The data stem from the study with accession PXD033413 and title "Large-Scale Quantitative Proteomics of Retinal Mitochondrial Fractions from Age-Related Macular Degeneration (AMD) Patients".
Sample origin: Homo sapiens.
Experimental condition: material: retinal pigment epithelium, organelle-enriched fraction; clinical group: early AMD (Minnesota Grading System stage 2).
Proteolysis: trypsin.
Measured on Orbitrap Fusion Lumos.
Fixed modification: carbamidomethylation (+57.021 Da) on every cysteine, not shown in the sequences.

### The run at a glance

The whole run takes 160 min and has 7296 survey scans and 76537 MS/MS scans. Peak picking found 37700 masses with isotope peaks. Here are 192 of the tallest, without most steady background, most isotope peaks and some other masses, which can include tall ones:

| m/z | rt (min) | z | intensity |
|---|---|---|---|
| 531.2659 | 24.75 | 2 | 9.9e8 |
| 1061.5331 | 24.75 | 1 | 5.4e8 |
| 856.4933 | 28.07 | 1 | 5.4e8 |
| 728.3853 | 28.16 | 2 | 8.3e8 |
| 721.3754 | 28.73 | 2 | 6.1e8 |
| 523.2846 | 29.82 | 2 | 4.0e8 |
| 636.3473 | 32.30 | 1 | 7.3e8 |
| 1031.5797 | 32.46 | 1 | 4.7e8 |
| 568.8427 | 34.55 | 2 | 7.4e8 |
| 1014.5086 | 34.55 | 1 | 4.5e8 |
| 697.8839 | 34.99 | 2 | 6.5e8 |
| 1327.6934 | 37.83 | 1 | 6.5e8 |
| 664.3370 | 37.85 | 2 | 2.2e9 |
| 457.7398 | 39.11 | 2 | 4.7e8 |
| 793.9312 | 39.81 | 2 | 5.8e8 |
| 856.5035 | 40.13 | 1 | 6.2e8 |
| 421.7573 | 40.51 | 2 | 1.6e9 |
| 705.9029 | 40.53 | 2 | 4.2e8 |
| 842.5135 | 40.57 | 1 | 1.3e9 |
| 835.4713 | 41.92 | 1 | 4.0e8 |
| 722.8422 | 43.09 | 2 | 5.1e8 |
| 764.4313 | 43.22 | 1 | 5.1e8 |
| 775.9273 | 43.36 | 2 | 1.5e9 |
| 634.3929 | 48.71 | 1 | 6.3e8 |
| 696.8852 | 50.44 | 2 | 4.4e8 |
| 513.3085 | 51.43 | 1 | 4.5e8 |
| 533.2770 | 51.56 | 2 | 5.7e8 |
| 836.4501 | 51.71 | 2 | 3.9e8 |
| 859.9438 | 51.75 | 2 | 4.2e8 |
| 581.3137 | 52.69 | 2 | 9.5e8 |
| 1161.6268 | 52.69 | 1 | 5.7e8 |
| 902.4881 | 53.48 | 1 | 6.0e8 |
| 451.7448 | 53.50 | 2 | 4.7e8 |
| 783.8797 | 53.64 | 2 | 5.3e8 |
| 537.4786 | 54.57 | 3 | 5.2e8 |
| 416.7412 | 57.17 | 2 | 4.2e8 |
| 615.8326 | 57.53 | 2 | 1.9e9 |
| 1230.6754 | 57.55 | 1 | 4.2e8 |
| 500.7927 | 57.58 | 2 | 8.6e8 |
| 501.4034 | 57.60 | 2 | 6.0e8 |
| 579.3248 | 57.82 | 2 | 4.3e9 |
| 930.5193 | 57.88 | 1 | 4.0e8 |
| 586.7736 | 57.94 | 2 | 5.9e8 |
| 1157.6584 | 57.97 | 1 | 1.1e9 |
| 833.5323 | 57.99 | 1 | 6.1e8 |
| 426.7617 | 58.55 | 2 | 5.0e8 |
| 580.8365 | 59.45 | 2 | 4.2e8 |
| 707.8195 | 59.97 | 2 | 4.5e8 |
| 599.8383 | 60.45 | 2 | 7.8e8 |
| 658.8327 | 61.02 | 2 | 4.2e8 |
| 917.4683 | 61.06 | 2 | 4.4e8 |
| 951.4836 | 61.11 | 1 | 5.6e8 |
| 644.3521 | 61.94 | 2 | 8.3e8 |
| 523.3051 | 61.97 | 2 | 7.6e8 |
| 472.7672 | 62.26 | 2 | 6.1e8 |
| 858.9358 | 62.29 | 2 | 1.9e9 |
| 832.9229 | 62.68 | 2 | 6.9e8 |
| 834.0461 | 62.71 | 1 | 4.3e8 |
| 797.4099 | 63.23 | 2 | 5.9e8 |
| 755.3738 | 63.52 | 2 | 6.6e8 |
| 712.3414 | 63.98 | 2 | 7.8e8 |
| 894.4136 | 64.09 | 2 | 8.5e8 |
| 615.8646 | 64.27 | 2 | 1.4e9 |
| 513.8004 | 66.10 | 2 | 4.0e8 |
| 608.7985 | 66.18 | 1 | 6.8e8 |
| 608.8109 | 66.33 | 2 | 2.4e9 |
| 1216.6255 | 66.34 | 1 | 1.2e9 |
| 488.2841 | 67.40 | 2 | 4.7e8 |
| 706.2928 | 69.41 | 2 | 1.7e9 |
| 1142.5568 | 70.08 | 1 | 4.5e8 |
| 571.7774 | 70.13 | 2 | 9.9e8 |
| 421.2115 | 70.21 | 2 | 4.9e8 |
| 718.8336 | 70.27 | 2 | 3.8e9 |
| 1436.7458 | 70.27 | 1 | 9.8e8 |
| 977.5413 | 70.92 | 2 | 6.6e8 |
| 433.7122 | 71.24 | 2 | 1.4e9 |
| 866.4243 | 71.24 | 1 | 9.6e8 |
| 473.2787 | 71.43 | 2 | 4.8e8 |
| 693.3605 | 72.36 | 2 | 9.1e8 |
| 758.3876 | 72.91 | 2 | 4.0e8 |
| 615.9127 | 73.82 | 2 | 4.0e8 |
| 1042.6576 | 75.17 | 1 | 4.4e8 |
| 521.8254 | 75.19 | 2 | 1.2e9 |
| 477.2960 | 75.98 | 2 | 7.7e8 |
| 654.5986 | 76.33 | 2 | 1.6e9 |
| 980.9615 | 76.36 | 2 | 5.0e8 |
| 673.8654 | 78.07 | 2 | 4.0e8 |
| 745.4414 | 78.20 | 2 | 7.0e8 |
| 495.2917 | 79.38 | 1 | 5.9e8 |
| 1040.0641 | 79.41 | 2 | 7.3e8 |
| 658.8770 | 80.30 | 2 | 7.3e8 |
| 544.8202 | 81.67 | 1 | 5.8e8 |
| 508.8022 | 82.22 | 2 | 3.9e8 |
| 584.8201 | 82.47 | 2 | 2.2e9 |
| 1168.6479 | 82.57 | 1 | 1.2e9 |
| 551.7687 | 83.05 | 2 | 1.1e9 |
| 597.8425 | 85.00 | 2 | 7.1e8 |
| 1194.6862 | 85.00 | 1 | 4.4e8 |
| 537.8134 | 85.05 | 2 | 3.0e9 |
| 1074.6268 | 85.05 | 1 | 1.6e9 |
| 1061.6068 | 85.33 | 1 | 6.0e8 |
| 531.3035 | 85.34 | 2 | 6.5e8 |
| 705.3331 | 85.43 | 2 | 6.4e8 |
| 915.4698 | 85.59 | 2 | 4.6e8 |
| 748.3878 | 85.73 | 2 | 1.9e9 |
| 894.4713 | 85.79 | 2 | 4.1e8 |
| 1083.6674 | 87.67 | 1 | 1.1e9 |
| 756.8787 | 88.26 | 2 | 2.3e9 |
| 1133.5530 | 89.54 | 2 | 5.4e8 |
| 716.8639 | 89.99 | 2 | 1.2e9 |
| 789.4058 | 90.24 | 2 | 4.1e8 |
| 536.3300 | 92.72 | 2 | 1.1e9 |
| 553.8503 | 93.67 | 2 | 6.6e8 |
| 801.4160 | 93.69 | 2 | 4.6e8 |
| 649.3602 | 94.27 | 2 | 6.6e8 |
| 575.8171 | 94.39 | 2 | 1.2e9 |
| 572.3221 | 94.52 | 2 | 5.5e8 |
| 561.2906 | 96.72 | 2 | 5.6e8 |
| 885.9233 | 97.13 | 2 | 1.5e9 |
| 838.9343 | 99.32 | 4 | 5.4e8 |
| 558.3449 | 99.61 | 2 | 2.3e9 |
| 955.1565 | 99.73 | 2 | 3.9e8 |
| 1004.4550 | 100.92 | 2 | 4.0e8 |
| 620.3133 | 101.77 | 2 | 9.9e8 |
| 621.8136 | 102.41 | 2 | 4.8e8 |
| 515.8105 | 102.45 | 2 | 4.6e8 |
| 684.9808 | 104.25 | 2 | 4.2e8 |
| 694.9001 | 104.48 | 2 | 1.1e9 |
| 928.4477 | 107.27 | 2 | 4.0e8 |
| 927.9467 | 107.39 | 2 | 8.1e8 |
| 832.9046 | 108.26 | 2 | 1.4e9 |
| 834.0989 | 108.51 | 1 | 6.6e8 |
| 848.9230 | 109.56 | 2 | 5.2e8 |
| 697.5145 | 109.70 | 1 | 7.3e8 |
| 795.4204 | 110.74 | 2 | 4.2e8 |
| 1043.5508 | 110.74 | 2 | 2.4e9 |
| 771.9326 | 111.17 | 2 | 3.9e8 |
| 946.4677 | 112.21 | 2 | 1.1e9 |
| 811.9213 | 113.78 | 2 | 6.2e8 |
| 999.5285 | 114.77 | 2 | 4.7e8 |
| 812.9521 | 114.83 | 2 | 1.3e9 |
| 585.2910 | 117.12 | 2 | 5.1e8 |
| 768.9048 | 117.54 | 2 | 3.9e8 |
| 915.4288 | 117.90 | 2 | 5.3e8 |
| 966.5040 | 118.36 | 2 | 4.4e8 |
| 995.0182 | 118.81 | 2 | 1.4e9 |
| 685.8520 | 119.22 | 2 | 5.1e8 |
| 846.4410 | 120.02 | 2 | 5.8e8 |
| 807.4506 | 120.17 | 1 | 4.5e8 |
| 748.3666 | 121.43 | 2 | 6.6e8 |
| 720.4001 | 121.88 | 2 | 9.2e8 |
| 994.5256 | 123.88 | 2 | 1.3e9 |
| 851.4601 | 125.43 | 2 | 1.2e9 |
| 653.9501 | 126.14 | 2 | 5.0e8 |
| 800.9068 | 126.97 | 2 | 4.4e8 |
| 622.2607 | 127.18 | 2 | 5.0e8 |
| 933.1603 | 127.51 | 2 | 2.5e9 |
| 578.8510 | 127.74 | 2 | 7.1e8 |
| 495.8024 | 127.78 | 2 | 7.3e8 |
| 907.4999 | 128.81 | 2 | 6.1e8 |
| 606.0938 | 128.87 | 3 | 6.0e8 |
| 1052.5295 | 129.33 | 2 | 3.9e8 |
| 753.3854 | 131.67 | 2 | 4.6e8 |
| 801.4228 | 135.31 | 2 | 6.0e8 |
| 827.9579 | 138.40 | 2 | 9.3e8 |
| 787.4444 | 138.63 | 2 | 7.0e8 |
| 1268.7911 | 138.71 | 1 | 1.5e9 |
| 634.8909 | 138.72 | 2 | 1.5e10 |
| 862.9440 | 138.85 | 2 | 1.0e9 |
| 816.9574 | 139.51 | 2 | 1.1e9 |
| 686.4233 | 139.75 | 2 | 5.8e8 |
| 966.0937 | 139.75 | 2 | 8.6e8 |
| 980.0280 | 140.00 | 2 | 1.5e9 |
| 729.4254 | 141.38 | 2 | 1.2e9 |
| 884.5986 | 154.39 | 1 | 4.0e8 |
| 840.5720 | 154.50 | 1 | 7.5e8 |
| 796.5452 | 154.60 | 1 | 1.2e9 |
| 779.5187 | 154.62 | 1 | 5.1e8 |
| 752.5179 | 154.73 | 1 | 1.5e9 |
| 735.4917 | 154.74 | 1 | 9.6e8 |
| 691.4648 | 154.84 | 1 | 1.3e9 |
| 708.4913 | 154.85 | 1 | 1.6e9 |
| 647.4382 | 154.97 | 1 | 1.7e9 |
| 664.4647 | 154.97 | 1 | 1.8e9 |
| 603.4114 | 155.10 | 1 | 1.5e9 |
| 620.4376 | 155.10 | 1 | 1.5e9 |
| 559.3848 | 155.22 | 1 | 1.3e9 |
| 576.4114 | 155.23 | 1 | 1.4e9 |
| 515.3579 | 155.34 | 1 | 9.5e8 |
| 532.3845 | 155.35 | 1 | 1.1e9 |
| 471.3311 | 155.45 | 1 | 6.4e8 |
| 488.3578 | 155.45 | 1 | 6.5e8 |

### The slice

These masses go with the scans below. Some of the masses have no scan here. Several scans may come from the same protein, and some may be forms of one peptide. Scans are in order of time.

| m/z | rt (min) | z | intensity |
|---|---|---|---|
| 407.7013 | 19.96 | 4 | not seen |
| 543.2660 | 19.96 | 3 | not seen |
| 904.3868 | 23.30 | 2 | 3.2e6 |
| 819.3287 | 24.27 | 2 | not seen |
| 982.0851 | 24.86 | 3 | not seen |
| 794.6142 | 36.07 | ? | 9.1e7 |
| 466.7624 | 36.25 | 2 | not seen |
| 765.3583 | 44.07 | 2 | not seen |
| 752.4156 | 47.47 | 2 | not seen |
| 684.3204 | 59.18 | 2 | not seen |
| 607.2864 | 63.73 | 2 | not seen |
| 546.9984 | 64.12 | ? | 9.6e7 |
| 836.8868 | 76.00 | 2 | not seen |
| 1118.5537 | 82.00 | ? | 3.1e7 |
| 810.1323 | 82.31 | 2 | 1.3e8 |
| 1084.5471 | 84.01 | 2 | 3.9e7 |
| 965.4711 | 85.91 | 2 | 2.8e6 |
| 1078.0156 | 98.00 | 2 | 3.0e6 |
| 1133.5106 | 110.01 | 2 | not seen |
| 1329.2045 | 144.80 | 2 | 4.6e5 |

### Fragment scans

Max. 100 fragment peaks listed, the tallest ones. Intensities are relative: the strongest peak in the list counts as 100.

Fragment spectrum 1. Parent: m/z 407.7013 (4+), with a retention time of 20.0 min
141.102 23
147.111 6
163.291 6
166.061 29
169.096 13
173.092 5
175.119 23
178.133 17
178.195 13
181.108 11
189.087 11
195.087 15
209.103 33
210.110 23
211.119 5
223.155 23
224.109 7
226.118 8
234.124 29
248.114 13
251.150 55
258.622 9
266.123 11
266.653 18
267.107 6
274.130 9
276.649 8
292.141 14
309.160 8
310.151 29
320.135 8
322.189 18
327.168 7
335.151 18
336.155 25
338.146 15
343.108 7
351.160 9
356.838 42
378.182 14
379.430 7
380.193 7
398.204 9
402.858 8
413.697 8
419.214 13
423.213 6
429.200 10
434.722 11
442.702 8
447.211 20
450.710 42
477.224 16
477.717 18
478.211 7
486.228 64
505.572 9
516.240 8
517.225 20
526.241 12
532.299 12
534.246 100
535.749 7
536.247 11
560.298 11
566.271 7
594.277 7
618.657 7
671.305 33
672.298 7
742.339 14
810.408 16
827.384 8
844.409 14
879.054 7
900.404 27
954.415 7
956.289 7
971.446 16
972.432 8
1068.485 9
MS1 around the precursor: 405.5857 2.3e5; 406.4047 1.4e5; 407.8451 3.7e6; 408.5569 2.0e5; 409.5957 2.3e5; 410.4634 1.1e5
Matched peaks:
y1 175.12
y2 335.15
y4 534.25
y5 671.31
y5^2 336.16
y6 742.34
y8 900.40
y8^2 450.71
y9 971.45
y9^2 486.23
y10^3 356.84
y14^3 505.57
y14^4 379.43
b2 251.15
b3 322.19
b5 560.30
y4-17 517.23
y9-17 954.42
y9-18^2 477.22
y9-17^2 477.72
y10-17^2 526.24
y11-18^2 594.28
b9-18^2 434.72
a2 223.16
a5 532.30
internal PA-28 141.10
internal PA 169.10
internal AT 173.09
internal HA-28 181.11
internal HA 209.10
internal PAG 226.12
internal HQ 266.12
internal HAT-18 292.14
internal HAT 310.15
internal PAGT 327.17
internal PAGTA 398.20
internal HATH 447.21
Proposed sequence: LHATHPAGTAHQACR
Conf.: firm, 99%
Source protein: Transmembrane protein 132A (TMEM132A, Q24JP5)

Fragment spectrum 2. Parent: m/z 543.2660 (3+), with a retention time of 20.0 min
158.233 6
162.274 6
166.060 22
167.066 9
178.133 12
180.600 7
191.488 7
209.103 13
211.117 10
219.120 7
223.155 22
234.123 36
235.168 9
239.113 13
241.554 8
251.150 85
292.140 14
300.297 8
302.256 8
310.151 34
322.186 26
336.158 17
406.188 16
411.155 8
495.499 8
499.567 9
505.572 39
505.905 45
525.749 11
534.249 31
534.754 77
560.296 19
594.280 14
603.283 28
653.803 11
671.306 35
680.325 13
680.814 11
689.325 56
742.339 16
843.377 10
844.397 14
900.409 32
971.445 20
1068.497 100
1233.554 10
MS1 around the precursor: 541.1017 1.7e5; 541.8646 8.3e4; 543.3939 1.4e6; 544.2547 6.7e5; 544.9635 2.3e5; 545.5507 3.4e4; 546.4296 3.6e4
Same neutral mass as scan 1, at another charge and at about the same time. Recurring here: that scan's b5, y4, y5, y5^2, y6, y8, y9 and y14^3.
Matched peaks:
y3 406.19
y4 534.25
y5 671.31
y5^2 336.16
y6 742.34
y8 900.41
y9 971.45
y10 1068.50
y10^2 534.75
y11^2 603.28
y12^2 653.80
y13^2 689.33
y14^3 505.57
b2 251.15
b3 322.19
b5 560.30
y10-18^2 525.75
y11-18^2 594.28
y13-18^2 680.33
y13-17^2 680.81
a2 223.16
internal HA 209.10
internal TH-28 211.12
internal TH 239.11
internal HAT-18 292.14
internal HAT 310.15
y14^3 M+1 505.91
Proposed sequence: LHATHPAGTAHQACR
Conf.: firm, 99%
Source protein: Transmembrane protein 132A (TMEM132A, Q24JP5)

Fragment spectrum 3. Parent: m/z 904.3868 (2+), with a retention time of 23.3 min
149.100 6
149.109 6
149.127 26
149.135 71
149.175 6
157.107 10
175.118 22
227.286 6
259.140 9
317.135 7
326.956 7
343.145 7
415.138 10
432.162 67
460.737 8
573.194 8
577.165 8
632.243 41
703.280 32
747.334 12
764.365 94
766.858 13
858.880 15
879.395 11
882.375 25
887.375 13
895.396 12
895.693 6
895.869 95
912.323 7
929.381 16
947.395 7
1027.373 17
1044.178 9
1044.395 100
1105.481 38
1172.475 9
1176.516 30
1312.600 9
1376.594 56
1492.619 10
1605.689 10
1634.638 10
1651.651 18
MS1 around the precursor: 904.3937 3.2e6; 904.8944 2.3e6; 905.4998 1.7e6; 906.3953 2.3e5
Matched peaks: no assignments
Proposed sequence: not identified

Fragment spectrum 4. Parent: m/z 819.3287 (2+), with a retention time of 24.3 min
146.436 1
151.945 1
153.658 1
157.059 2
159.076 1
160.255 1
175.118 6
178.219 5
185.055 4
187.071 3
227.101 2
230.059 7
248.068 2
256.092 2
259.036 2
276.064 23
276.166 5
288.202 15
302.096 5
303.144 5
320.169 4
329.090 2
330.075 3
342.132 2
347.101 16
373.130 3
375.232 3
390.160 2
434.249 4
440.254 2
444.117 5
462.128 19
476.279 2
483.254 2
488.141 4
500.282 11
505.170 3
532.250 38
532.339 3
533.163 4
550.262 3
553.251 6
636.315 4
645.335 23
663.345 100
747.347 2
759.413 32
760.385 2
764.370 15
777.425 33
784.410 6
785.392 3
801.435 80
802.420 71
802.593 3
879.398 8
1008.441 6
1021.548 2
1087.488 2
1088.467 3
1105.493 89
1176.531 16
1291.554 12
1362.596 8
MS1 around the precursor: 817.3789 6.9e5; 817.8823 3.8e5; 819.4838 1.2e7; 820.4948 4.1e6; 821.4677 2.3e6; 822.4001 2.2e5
Matched peaks:
y1 175.12
y2 276.17
y3 375.23
y4 476.28
y5 636.32
y6 764.37
y7 879.40
y8 1008.44
y9 1105.49
y9^2 553.25
y10 1176.53
y11 1291.55
y12 1362.60
b2 276.06
b3 347.10
b4 462.13
b5 533.16
y6-17 747.35
y9-18 1087.49
y9-17 1088.47
b3-18 329.09
b4-18 444.12
a2 248.07
a5 505.17
internal DAD 302.10
Proposed sequence: CDADAPEDQCTVTR
Conf.: firm, 99%
Source protein: Lysosomal cobalamin transport escort protein LMBD1 (LMBRD1, Q9NUN5)

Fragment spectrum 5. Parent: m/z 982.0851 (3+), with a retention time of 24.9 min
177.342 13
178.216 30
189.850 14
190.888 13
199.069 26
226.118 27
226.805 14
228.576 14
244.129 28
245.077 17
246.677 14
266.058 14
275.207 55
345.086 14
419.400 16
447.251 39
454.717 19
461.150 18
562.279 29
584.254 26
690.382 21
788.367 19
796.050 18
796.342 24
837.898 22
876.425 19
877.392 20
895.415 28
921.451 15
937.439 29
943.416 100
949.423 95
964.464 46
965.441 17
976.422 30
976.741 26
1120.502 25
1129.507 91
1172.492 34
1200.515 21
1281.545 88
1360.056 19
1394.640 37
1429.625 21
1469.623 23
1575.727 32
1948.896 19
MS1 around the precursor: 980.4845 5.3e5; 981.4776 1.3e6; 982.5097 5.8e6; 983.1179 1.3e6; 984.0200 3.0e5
Matched peaks:
y7 895.42
y13 1575.73
y13^2 788.37
y12-17 1429.63
Proposed sequence: MSSSYDEASLAPEETTDSFWEVGNYK via the M+1 peak
Conf.: speculative, 30%
Could also be: AEPPASDSENEDVNQHGSDSESEETRK (speculative, 20%)
Source protein: Protein kinase C and casein kinase substrate in neurons protein 1 (PACSIN1, Q9BY11), if the peptide is right

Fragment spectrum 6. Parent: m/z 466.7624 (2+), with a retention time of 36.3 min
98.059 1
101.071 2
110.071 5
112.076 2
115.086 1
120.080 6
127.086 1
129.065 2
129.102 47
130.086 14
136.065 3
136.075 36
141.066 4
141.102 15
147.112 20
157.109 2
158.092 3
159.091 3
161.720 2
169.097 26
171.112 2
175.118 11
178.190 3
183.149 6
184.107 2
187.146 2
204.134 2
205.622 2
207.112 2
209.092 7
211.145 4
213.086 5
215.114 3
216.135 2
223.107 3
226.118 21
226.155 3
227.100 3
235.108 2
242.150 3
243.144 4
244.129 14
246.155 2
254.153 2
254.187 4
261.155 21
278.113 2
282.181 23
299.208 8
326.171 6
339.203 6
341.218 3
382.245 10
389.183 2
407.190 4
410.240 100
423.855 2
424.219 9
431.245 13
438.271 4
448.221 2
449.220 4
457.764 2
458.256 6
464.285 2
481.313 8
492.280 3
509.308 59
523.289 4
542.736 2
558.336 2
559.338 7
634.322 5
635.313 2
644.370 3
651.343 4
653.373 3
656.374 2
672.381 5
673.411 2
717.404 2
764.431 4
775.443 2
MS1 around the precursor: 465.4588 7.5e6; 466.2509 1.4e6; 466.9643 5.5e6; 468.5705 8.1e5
Matched peaks:
y1 147.11
y4 424.22
y5 523.29
b2 226.12
b3 339.20
b4 410.24
b5 509.31
y1-18 129.10
y1-17 130.09
y4-17 407.19
b2-17 209.09
b5-17 492.28
a1 101.07
a4 382.25
a5 481.31
internal AV 171.11
internal PI-28 183.15
internal PI 211.15
internal GGY 278.11
internal PIA 282.18
internal IAVG 341.22
internal PIAVG 438.27
Imm-Y 136.08
Proposed sequence: QPIAVGGYK
Conf.: good, 90%
Source protein: [Pyruvate dehydrogenase [acetyl-transferring]]-phosphatase 1, mitochondrial (PDP1, Q9P0J1)

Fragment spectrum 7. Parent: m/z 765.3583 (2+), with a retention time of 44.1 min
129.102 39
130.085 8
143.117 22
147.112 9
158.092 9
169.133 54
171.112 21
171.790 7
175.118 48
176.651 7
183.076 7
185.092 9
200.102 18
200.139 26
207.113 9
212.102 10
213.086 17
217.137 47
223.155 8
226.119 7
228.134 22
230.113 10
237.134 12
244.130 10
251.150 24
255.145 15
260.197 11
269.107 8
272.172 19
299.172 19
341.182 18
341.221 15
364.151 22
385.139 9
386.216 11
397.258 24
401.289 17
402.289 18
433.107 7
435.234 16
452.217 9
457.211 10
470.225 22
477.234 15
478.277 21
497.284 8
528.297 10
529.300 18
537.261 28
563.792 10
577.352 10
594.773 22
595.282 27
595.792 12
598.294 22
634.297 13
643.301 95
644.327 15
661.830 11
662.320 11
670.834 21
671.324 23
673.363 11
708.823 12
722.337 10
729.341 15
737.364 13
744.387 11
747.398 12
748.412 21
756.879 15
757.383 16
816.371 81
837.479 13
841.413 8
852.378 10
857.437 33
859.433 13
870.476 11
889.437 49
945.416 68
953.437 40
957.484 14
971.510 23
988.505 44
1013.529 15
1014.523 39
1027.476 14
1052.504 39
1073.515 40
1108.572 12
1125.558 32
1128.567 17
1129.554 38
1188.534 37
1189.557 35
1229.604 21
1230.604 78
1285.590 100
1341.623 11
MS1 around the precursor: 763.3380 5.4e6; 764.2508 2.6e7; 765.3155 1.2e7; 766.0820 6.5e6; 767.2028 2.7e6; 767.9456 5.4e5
Matched peaks:
y1 175.12
y2 272.17
y3 435.23
y4 598.29
y5 729.34
y6 816.37
y7 945.42
y8 1073.52
y8^2 537.26
y9 1188.53
y9^2 594.77
y10 1285.59
y10^2 643.30
y11^2 708.82
b4 457.21
y1-17 158.09
y2-17 255.15
y10-18^2 634.30
a2 217.14
internal PDK 341.18
internal PDKE 470.23
Proposed sequence: LMPDKESMYYPR
Conf.: firm, 99%
Source protein: Ganglioside-induced differentiation-associated protein 1 (GDAP1, Q8TB36)
Looks chimeric with: NLLHVTDTGVGM(ox)TR, 2+, precursor 765.39. Ions: b2 228.13, b3 341.22, b4 478.28, y7 737.36, y9 953.44, y10 1052.50

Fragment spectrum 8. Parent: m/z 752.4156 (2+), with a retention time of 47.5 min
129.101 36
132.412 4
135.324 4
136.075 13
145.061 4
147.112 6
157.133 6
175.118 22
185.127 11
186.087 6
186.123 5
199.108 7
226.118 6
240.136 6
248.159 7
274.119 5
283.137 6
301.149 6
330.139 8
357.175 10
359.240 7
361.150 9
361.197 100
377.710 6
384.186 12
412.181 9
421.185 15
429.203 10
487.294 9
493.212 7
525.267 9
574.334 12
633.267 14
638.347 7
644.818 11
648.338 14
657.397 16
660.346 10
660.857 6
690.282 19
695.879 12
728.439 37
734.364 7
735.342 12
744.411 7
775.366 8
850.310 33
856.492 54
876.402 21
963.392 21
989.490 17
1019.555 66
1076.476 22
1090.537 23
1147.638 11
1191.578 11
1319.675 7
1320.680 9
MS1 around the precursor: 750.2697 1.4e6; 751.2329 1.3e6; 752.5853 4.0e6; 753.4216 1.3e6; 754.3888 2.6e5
Matched peaks:
y1 175.12
y3 359.24
y4 487.29
y6 657.40
y7 728.44
y8 856.49
y9 1019.56
y10 1147.64
y10^2 574.33
y12 1319.68
y12^2 660.35
y13^2 695.88
b2 185.13
b4 357.18
b6 648.34
a2 157.13
internal GDK 301.15
Imm-Y 136.08
y12 M+1 1320.68
Proposed sequence: LAGDKYQAAVQALR
Conf.: firm, 99%
Source protein: Serine hydroxymethyltransferase, cytosolic (SHMT1, P34896)

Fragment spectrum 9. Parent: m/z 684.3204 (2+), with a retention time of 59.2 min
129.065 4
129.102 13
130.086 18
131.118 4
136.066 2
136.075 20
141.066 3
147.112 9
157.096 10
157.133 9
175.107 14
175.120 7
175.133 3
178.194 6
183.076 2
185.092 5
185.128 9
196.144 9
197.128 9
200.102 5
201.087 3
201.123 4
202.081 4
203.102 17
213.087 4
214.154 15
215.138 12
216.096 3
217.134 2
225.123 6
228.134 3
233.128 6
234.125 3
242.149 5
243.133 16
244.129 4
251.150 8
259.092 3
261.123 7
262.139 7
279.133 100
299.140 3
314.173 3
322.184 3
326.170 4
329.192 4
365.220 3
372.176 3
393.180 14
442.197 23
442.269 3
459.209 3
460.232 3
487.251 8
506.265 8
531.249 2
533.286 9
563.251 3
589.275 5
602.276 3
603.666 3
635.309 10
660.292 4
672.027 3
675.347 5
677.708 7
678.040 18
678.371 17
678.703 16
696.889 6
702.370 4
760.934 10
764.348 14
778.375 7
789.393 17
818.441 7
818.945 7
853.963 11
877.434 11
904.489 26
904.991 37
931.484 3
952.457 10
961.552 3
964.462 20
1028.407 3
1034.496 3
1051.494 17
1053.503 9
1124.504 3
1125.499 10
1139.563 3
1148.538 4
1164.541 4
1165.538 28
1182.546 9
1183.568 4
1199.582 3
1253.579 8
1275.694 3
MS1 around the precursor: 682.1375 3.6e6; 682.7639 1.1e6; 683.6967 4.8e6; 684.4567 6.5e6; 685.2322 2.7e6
Matched peaks:
y1 147.11
y2 262.14
y3 393.18
y4 506.27
y5 635.31
y6 764.35
y7 877.43
y8 964.46
y9 1051.49
y10 1165.54
b2 203.10
y1-18 129.10
y1-17 130.09
y2-18 244.13
b2-18 185.09
b3-18 299.14
a2 175.11
internal LEE 372.18
internal SLEE 459.21
Proposed sequence: TTNSSLEEIMDK
Conf.: firm, 99%
Source protein: Intermembrane lipid transfer protein VPS13C (VPS13C, Q709C8)

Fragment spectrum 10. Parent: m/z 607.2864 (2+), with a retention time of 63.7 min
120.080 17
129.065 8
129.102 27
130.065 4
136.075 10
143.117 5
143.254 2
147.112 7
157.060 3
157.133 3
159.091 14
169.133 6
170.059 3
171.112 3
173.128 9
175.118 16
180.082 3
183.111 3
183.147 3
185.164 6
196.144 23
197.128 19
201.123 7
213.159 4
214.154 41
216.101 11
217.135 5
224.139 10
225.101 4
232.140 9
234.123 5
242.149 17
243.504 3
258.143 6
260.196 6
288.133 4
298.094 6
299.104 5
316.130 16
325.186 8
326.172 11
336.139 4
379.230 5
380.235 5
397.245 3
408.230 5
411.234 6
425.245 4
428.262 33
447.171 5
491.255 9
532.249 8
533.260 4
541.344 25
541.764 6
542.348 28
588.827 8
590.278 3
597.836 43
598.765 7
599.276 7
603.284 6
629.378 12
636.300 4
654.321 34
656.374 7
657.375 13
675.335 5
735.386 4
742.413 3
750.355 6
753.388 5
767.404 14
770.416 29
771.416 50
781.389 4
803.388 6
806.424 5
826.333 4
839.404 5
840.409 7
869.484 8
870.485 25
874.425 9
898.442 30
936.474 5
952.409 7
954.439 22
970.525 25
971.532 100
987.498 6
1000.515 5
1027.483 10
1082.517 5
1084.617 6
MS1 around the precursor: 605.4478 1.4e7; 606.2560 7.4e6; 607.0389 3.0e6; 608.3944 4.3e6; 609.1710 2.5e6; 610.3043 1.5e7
Matched peaks:
y1 175.12
y5 491.26
y6 654.32
y7 767.40
y8 898.44
y9 1027.48
b2 316.13
b3 447.17
y6-18 636.30
a2 288.13
p-17^2 598.77
Imm-Y 136.08
Imm-W 159.09
Proposed sequence: WEMIYSGATR
Conf.: firm, 99%
Source protein: Fibronectin type-III domain-containing protein 3A (FNDC3A, Q9Y2H6)

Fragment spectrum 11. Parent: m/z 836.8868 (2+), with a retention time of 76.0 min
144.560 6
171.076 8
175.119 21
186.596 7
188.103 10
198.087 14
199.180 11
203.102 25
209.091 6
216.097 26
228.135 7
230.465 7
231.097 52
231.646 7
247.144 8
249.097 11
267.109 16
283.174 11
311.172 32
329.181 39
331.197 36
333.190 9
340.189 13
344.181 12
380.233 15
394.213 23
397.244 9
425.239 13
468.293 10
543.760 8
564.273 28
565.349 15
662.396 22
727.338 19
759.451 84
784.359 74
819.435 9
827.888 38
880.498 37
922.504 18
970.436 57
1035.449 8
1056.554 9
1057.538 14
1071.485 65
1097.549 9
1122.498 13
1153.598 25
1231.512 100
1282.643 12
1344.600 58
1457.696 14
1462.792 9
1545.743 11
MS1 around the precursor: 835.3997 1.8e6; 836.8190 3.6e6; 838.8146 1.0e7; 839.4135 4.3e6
Matched peaks:
y1 175.12
y5 564.27
y6 727.34
y7 784.36
y8 970.44
y9 1071.49
y10 1231.51
y11 1344.60
y12 1457.70
b2 216.10
b3 329.18
b2-18 198.09
b3-18 311.17
b4-17 425.24
a2 188.10
p-18^2 827.89
Proposed sequence: QSLLCTWGYSSNTR
Conf.: firm, 99%
Source protein: F-box only protein 7 (FBXO7, Q9Y3I1)

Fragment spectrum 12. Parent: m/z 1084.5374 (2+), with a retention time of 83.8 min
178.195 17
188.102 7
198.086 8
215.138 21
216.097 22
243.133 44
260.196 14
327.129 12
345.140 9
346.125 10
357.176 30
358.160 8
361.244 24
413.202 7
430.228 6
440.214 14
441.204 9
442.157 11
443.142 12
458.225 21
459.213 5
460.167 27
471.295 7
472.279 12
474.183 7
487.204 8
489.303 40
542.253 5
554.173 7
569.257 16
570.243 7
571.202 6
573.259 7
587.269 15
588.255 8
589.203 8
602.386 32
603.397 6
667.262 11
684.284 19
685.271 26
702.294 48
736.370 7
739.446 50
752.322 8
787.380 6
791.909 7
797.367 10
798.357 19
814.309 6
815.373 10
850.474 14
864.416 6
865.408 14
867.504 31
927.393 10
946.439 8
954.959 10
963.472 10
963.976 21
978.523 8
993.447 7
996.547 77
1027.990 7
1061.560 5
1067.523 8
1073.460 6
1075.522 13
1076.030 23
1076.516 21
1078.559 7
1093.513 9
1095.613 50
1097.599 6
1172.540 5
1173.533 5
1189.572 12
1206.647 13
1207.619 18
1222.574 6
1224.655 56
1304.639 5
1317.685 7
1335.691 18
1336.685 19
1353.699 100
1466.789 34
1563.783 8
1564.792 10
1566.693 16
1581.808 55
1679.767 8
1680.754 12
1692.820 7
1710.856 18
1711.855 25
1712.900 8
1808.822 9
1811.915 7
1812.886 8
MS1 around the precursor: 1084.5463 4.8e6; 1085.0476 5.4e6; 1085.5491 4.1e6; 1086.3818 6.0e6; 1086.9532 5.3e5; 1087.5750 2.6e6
Matched peaks:
y2 260.20
y3 361.24
y4 489.30
y5 602.39
y6 739.45
y7 867.50
y8 996.55
y9 1095.61
y10 1224.66
y11 1353.70
y12 1466.79
y13 1581.81
y14 1710.86
y15 1811.92
y16^2 963.47
y17^2 1027.99
b2 243.13
b3 357.18
b4 458.23
b5 587.27
b6 702.29
b7 815.37
b9 1073.46
b10 1172.54
b13 1566.69
b14 1679.77
y4-18 471.30
y4-17 472.28
y7-17 850.47
y8-18 978.52
y10-18 1206.65
y10-17 1207.62
y11-18 1335.69
y11-17 1336.69
y13-18 1563.78
y13-17 1564.79
y14-18 1692.82
b4-18 440.21
b4-17 441.20
b5-18 569.26
b5-17 570.24
b6-18 684.28
b6-17 685.27
b7-18 797.37
b7-17 798.36
b8-17 927.39
b16-17^2 946.44
a2 215.14
a4 430.23
a7 787.38
p-18^2 1075.52
p-17^2 1076.03
internal NT-28 188.10
internal NT-18 198.09
internal NT 216.10
internal ENT-18 327.13
internal ENT 345.14
internal TED 346.13
internal EDI 358.16
internal NTED 460.17
internal ENTE 474.18
internal EDIE 487.20
y16^2 M+1 963.98
y14 M+1 1711.86
Proposed sequence: LENTEDIEEVEQHIQTIK
Conf.: firm, 99%
Source protein: Lysosomal cobalamin transport escort protein LMBD1 (LMBRD1, Q9NUN5)

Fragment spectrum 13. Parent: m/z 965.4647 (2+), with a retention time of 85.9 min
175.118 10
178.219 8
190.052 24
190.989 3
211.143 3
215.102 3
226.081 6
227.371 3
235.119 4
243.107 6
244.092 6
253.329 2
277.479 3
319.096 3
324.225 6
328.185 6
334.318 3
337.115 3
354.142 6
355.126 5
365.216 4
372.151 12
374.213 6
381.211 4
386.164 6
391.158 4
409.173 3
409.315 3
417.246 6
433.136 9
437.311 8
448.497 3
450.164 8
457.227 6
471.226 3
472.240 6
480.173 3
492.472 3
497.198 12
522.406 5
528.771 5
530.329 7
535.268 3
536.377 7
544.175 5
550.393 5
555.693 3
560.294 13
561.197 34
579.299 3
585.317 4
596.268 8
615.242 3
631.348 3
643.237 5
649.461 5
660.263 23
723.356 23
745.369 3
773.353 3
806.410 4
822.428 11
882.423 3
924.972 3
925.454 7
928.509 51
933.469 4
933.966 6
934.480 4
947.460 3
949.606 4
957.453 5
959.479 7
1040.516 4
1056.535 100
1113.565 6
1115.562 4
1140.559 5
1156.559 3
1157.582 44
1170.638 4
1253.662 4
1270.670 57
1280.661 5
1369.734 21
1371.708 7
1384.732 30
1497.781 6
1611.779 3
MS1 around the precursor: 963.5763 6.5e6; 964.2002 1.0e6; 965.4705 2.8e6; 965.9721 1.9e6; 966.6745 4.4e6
Matched peaks:
y1 175.12
y3 374.21
y4 560.29
y5 723.36
y6 822.43
y7 959.48
y8 1056.54
y8^2 528.77
y9 1157.58
y9^2 579.30
y10 1270.67
y11 1369.73
y12 1497.78
y13^2 806.41
b1 190.05
b2 319.10
b3 433.14
b4 561.20
b5 660.26
b6 773.35
y9-17 1140.56
b4-64 497.20
b4-17 544.18
b5-64 596.27
b5-17 643.24
p-64^2 933.47
internal EN-18 226.08
internal PH 235.12
internal NQ 243.11
internal EN 244.09
internal ENQ-18 354.14
internal ENQ 372.15
p-64^2 M+1 933.97
Proposed sequence: (ac)-M(ox)ENQVLTPHVYWAQR
Conf.: firm, 99%
Source protein: Very-long-chain (3R)-3-hydroxyacyl-CoA dehydratase 3 (HACD3, Q9P035)

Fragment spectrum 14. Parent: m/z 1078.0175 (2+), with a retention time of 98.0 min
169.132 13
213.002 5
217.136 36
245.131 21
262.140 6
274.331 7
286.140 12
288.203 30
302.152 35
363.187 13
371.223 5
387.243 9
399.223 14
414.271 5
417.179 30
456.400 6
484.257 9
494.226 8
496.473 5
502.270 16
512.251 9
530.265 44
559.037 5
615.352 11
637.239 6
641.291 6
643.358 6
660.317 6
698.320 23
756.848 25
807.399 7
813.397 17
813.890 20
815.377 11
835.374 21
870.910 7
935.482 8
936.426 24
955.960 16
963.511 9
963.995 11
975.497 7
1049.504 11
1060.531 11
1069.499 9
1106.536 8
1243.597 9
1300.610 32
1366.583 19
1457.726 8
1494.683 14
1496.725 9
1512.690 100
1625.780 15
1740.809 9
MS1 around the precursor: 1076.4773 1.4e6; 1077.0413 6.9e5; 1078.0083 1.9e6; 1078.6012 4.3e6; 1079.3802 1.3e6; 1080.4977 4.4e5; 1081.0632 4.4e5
Matched peaks:
y2 262.14
y3 363.19
y4 494.23
y5 641.29
y6 698.32
y7 835.37
y8 936.43
y9 1049.50
y11 1243.60
y12 1300.61
y14 1512.69
y14^2 756.85
y15 1625.78
y15^2 813.40
y16 1740.81
y16^2 870.91
y18^2 955.96
b2 245.13
b3 302.15
b5 530.27
b6 643.36
b11 1106.54
b14 1457.73
y14-18 1494.68
b5-18 512.25
b15-18 1496.73
a2 217.14
a5 502.27
a6 615.35
p-17^2 1069.50
internal GLD 286.14
internal GLDL 399.22
internal MGLD 417.18
Proposed sequence: IMGLDLPDGGHLTHGFMTDK
Conf.: firm, 99%
Source protein: Serine hydroxymethyltransferase, cytosolic (SHMT1, P34896)

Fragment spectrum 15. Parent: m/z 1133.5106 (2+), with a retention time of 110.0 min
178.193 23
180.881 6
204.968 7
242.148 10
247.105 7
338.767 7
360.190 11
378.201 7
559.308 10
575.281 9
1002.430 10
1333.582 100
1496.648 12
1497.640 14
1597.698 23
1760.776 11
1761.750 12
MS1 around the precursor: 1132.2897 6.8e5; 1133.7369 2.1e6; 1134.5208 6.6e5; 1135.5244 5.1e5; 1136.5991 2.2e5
Matched peaks:
y8 1002.43
y11 1333.58
y12 1496.65
y13 1597.70
y14 1760.78
b3 378.20
b2-18 247.11
b3-18 360.19
internal LQ 242.15
y12 M+1 1497.64
Proposed sequence: YTLQYTYPYAYYMESGPR
Conf.: good, 90%
Source protein: E3 ubiquitin-protein ligase ARIH2 (ARIH2, O95376)

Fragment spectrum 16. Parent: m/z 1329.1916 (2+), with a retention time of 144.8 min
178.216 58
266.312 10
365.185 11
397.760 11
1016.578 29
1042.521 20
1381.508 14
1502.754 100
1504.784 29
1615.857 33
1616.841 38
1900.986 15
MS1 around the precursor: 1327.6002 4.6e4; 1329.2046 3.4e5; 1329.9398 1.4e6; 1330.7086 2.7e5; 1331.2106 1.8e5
Matched peaks:
y3 365.19
y9 1016.58
y13 1502.75
y14 1615.86
y17 1900.99
b10 1042.52
Proposed sequence: TDSINILADVLPEEMPITVLQSMK
Conf.: tentative, 60%
Source protein: Striatin-interacting protein 2 (STRIP2, Q9ULQ0), if the peptide is right

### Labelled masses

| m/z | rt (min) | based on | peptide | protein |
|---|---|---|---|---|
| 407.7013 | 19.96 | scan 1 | LHATHPAGTAHQACR | TMEM132A |
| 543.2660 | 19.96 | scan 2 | LHATHPAGTAHQACR | TMEM132A |
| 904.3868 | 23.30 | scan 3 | unassigned | - |
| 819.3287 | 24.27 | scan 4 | CDADAPEDQCTVTR | LMBRD1 |
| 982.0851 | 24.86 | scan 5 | MSSSYDEASLAPEETTDSFWEVGNYK via the M+1 peak (only a guess) | PACSIN1, if the peptide is right |
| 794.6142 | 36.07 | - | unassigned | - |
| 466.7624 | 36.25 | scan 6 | QPIAVGGYK | PDP1 |
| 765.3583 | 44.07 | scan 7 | LMPDKESMYYPR | GDAP1 |
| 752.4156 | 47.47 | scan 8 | LAGDKYQAAVQALR | SHMT1 |
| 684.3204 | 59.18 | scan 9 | TTNSSLEEIMDK | VPS13C |
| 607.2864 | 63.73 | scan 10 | WEMIYSGATR | FNDC3A |
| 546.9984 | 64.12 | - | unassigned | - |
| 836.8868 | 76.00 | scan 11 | QSLLCTWGYSSNTR | FBXO7 |
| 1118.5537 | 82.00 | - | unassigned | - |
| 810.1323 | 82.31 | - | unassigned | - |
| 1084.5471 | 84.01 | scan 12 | LENTEDIEEVEQHIQTIK | LMBRD1 |
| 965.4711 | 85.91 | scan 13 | (ac)-M(ox)ENQVLTPHVYWAQR | HACD3 |
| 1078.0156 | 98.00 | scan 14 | IMGLDLPDGGHLTHGFMTDK | SHMT1 |
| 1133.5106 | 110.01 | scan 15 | YTLQYTYPYAYYMESGPR | ARIH2 |
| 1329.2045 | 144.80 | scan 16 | TDSINILADVLPEEMPITVLQSMK (uncertain) | STRIP2, if the peptide is right |

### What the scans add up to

- Scans 4 and 12: 2 peptides of Lysosomal cobalamin transport escort protein LMBD1 (LMBRD1, Q9NUN5). These scans cover residues 235-252 and 466-479 of its 540 residues.
- Scans 8 and 14: 2 peptides of Serine hydroxymethyltransferase, cytosolic (SHMT1, P34896). These scans cover residues 138-157 and 452-465 of its 483 residues.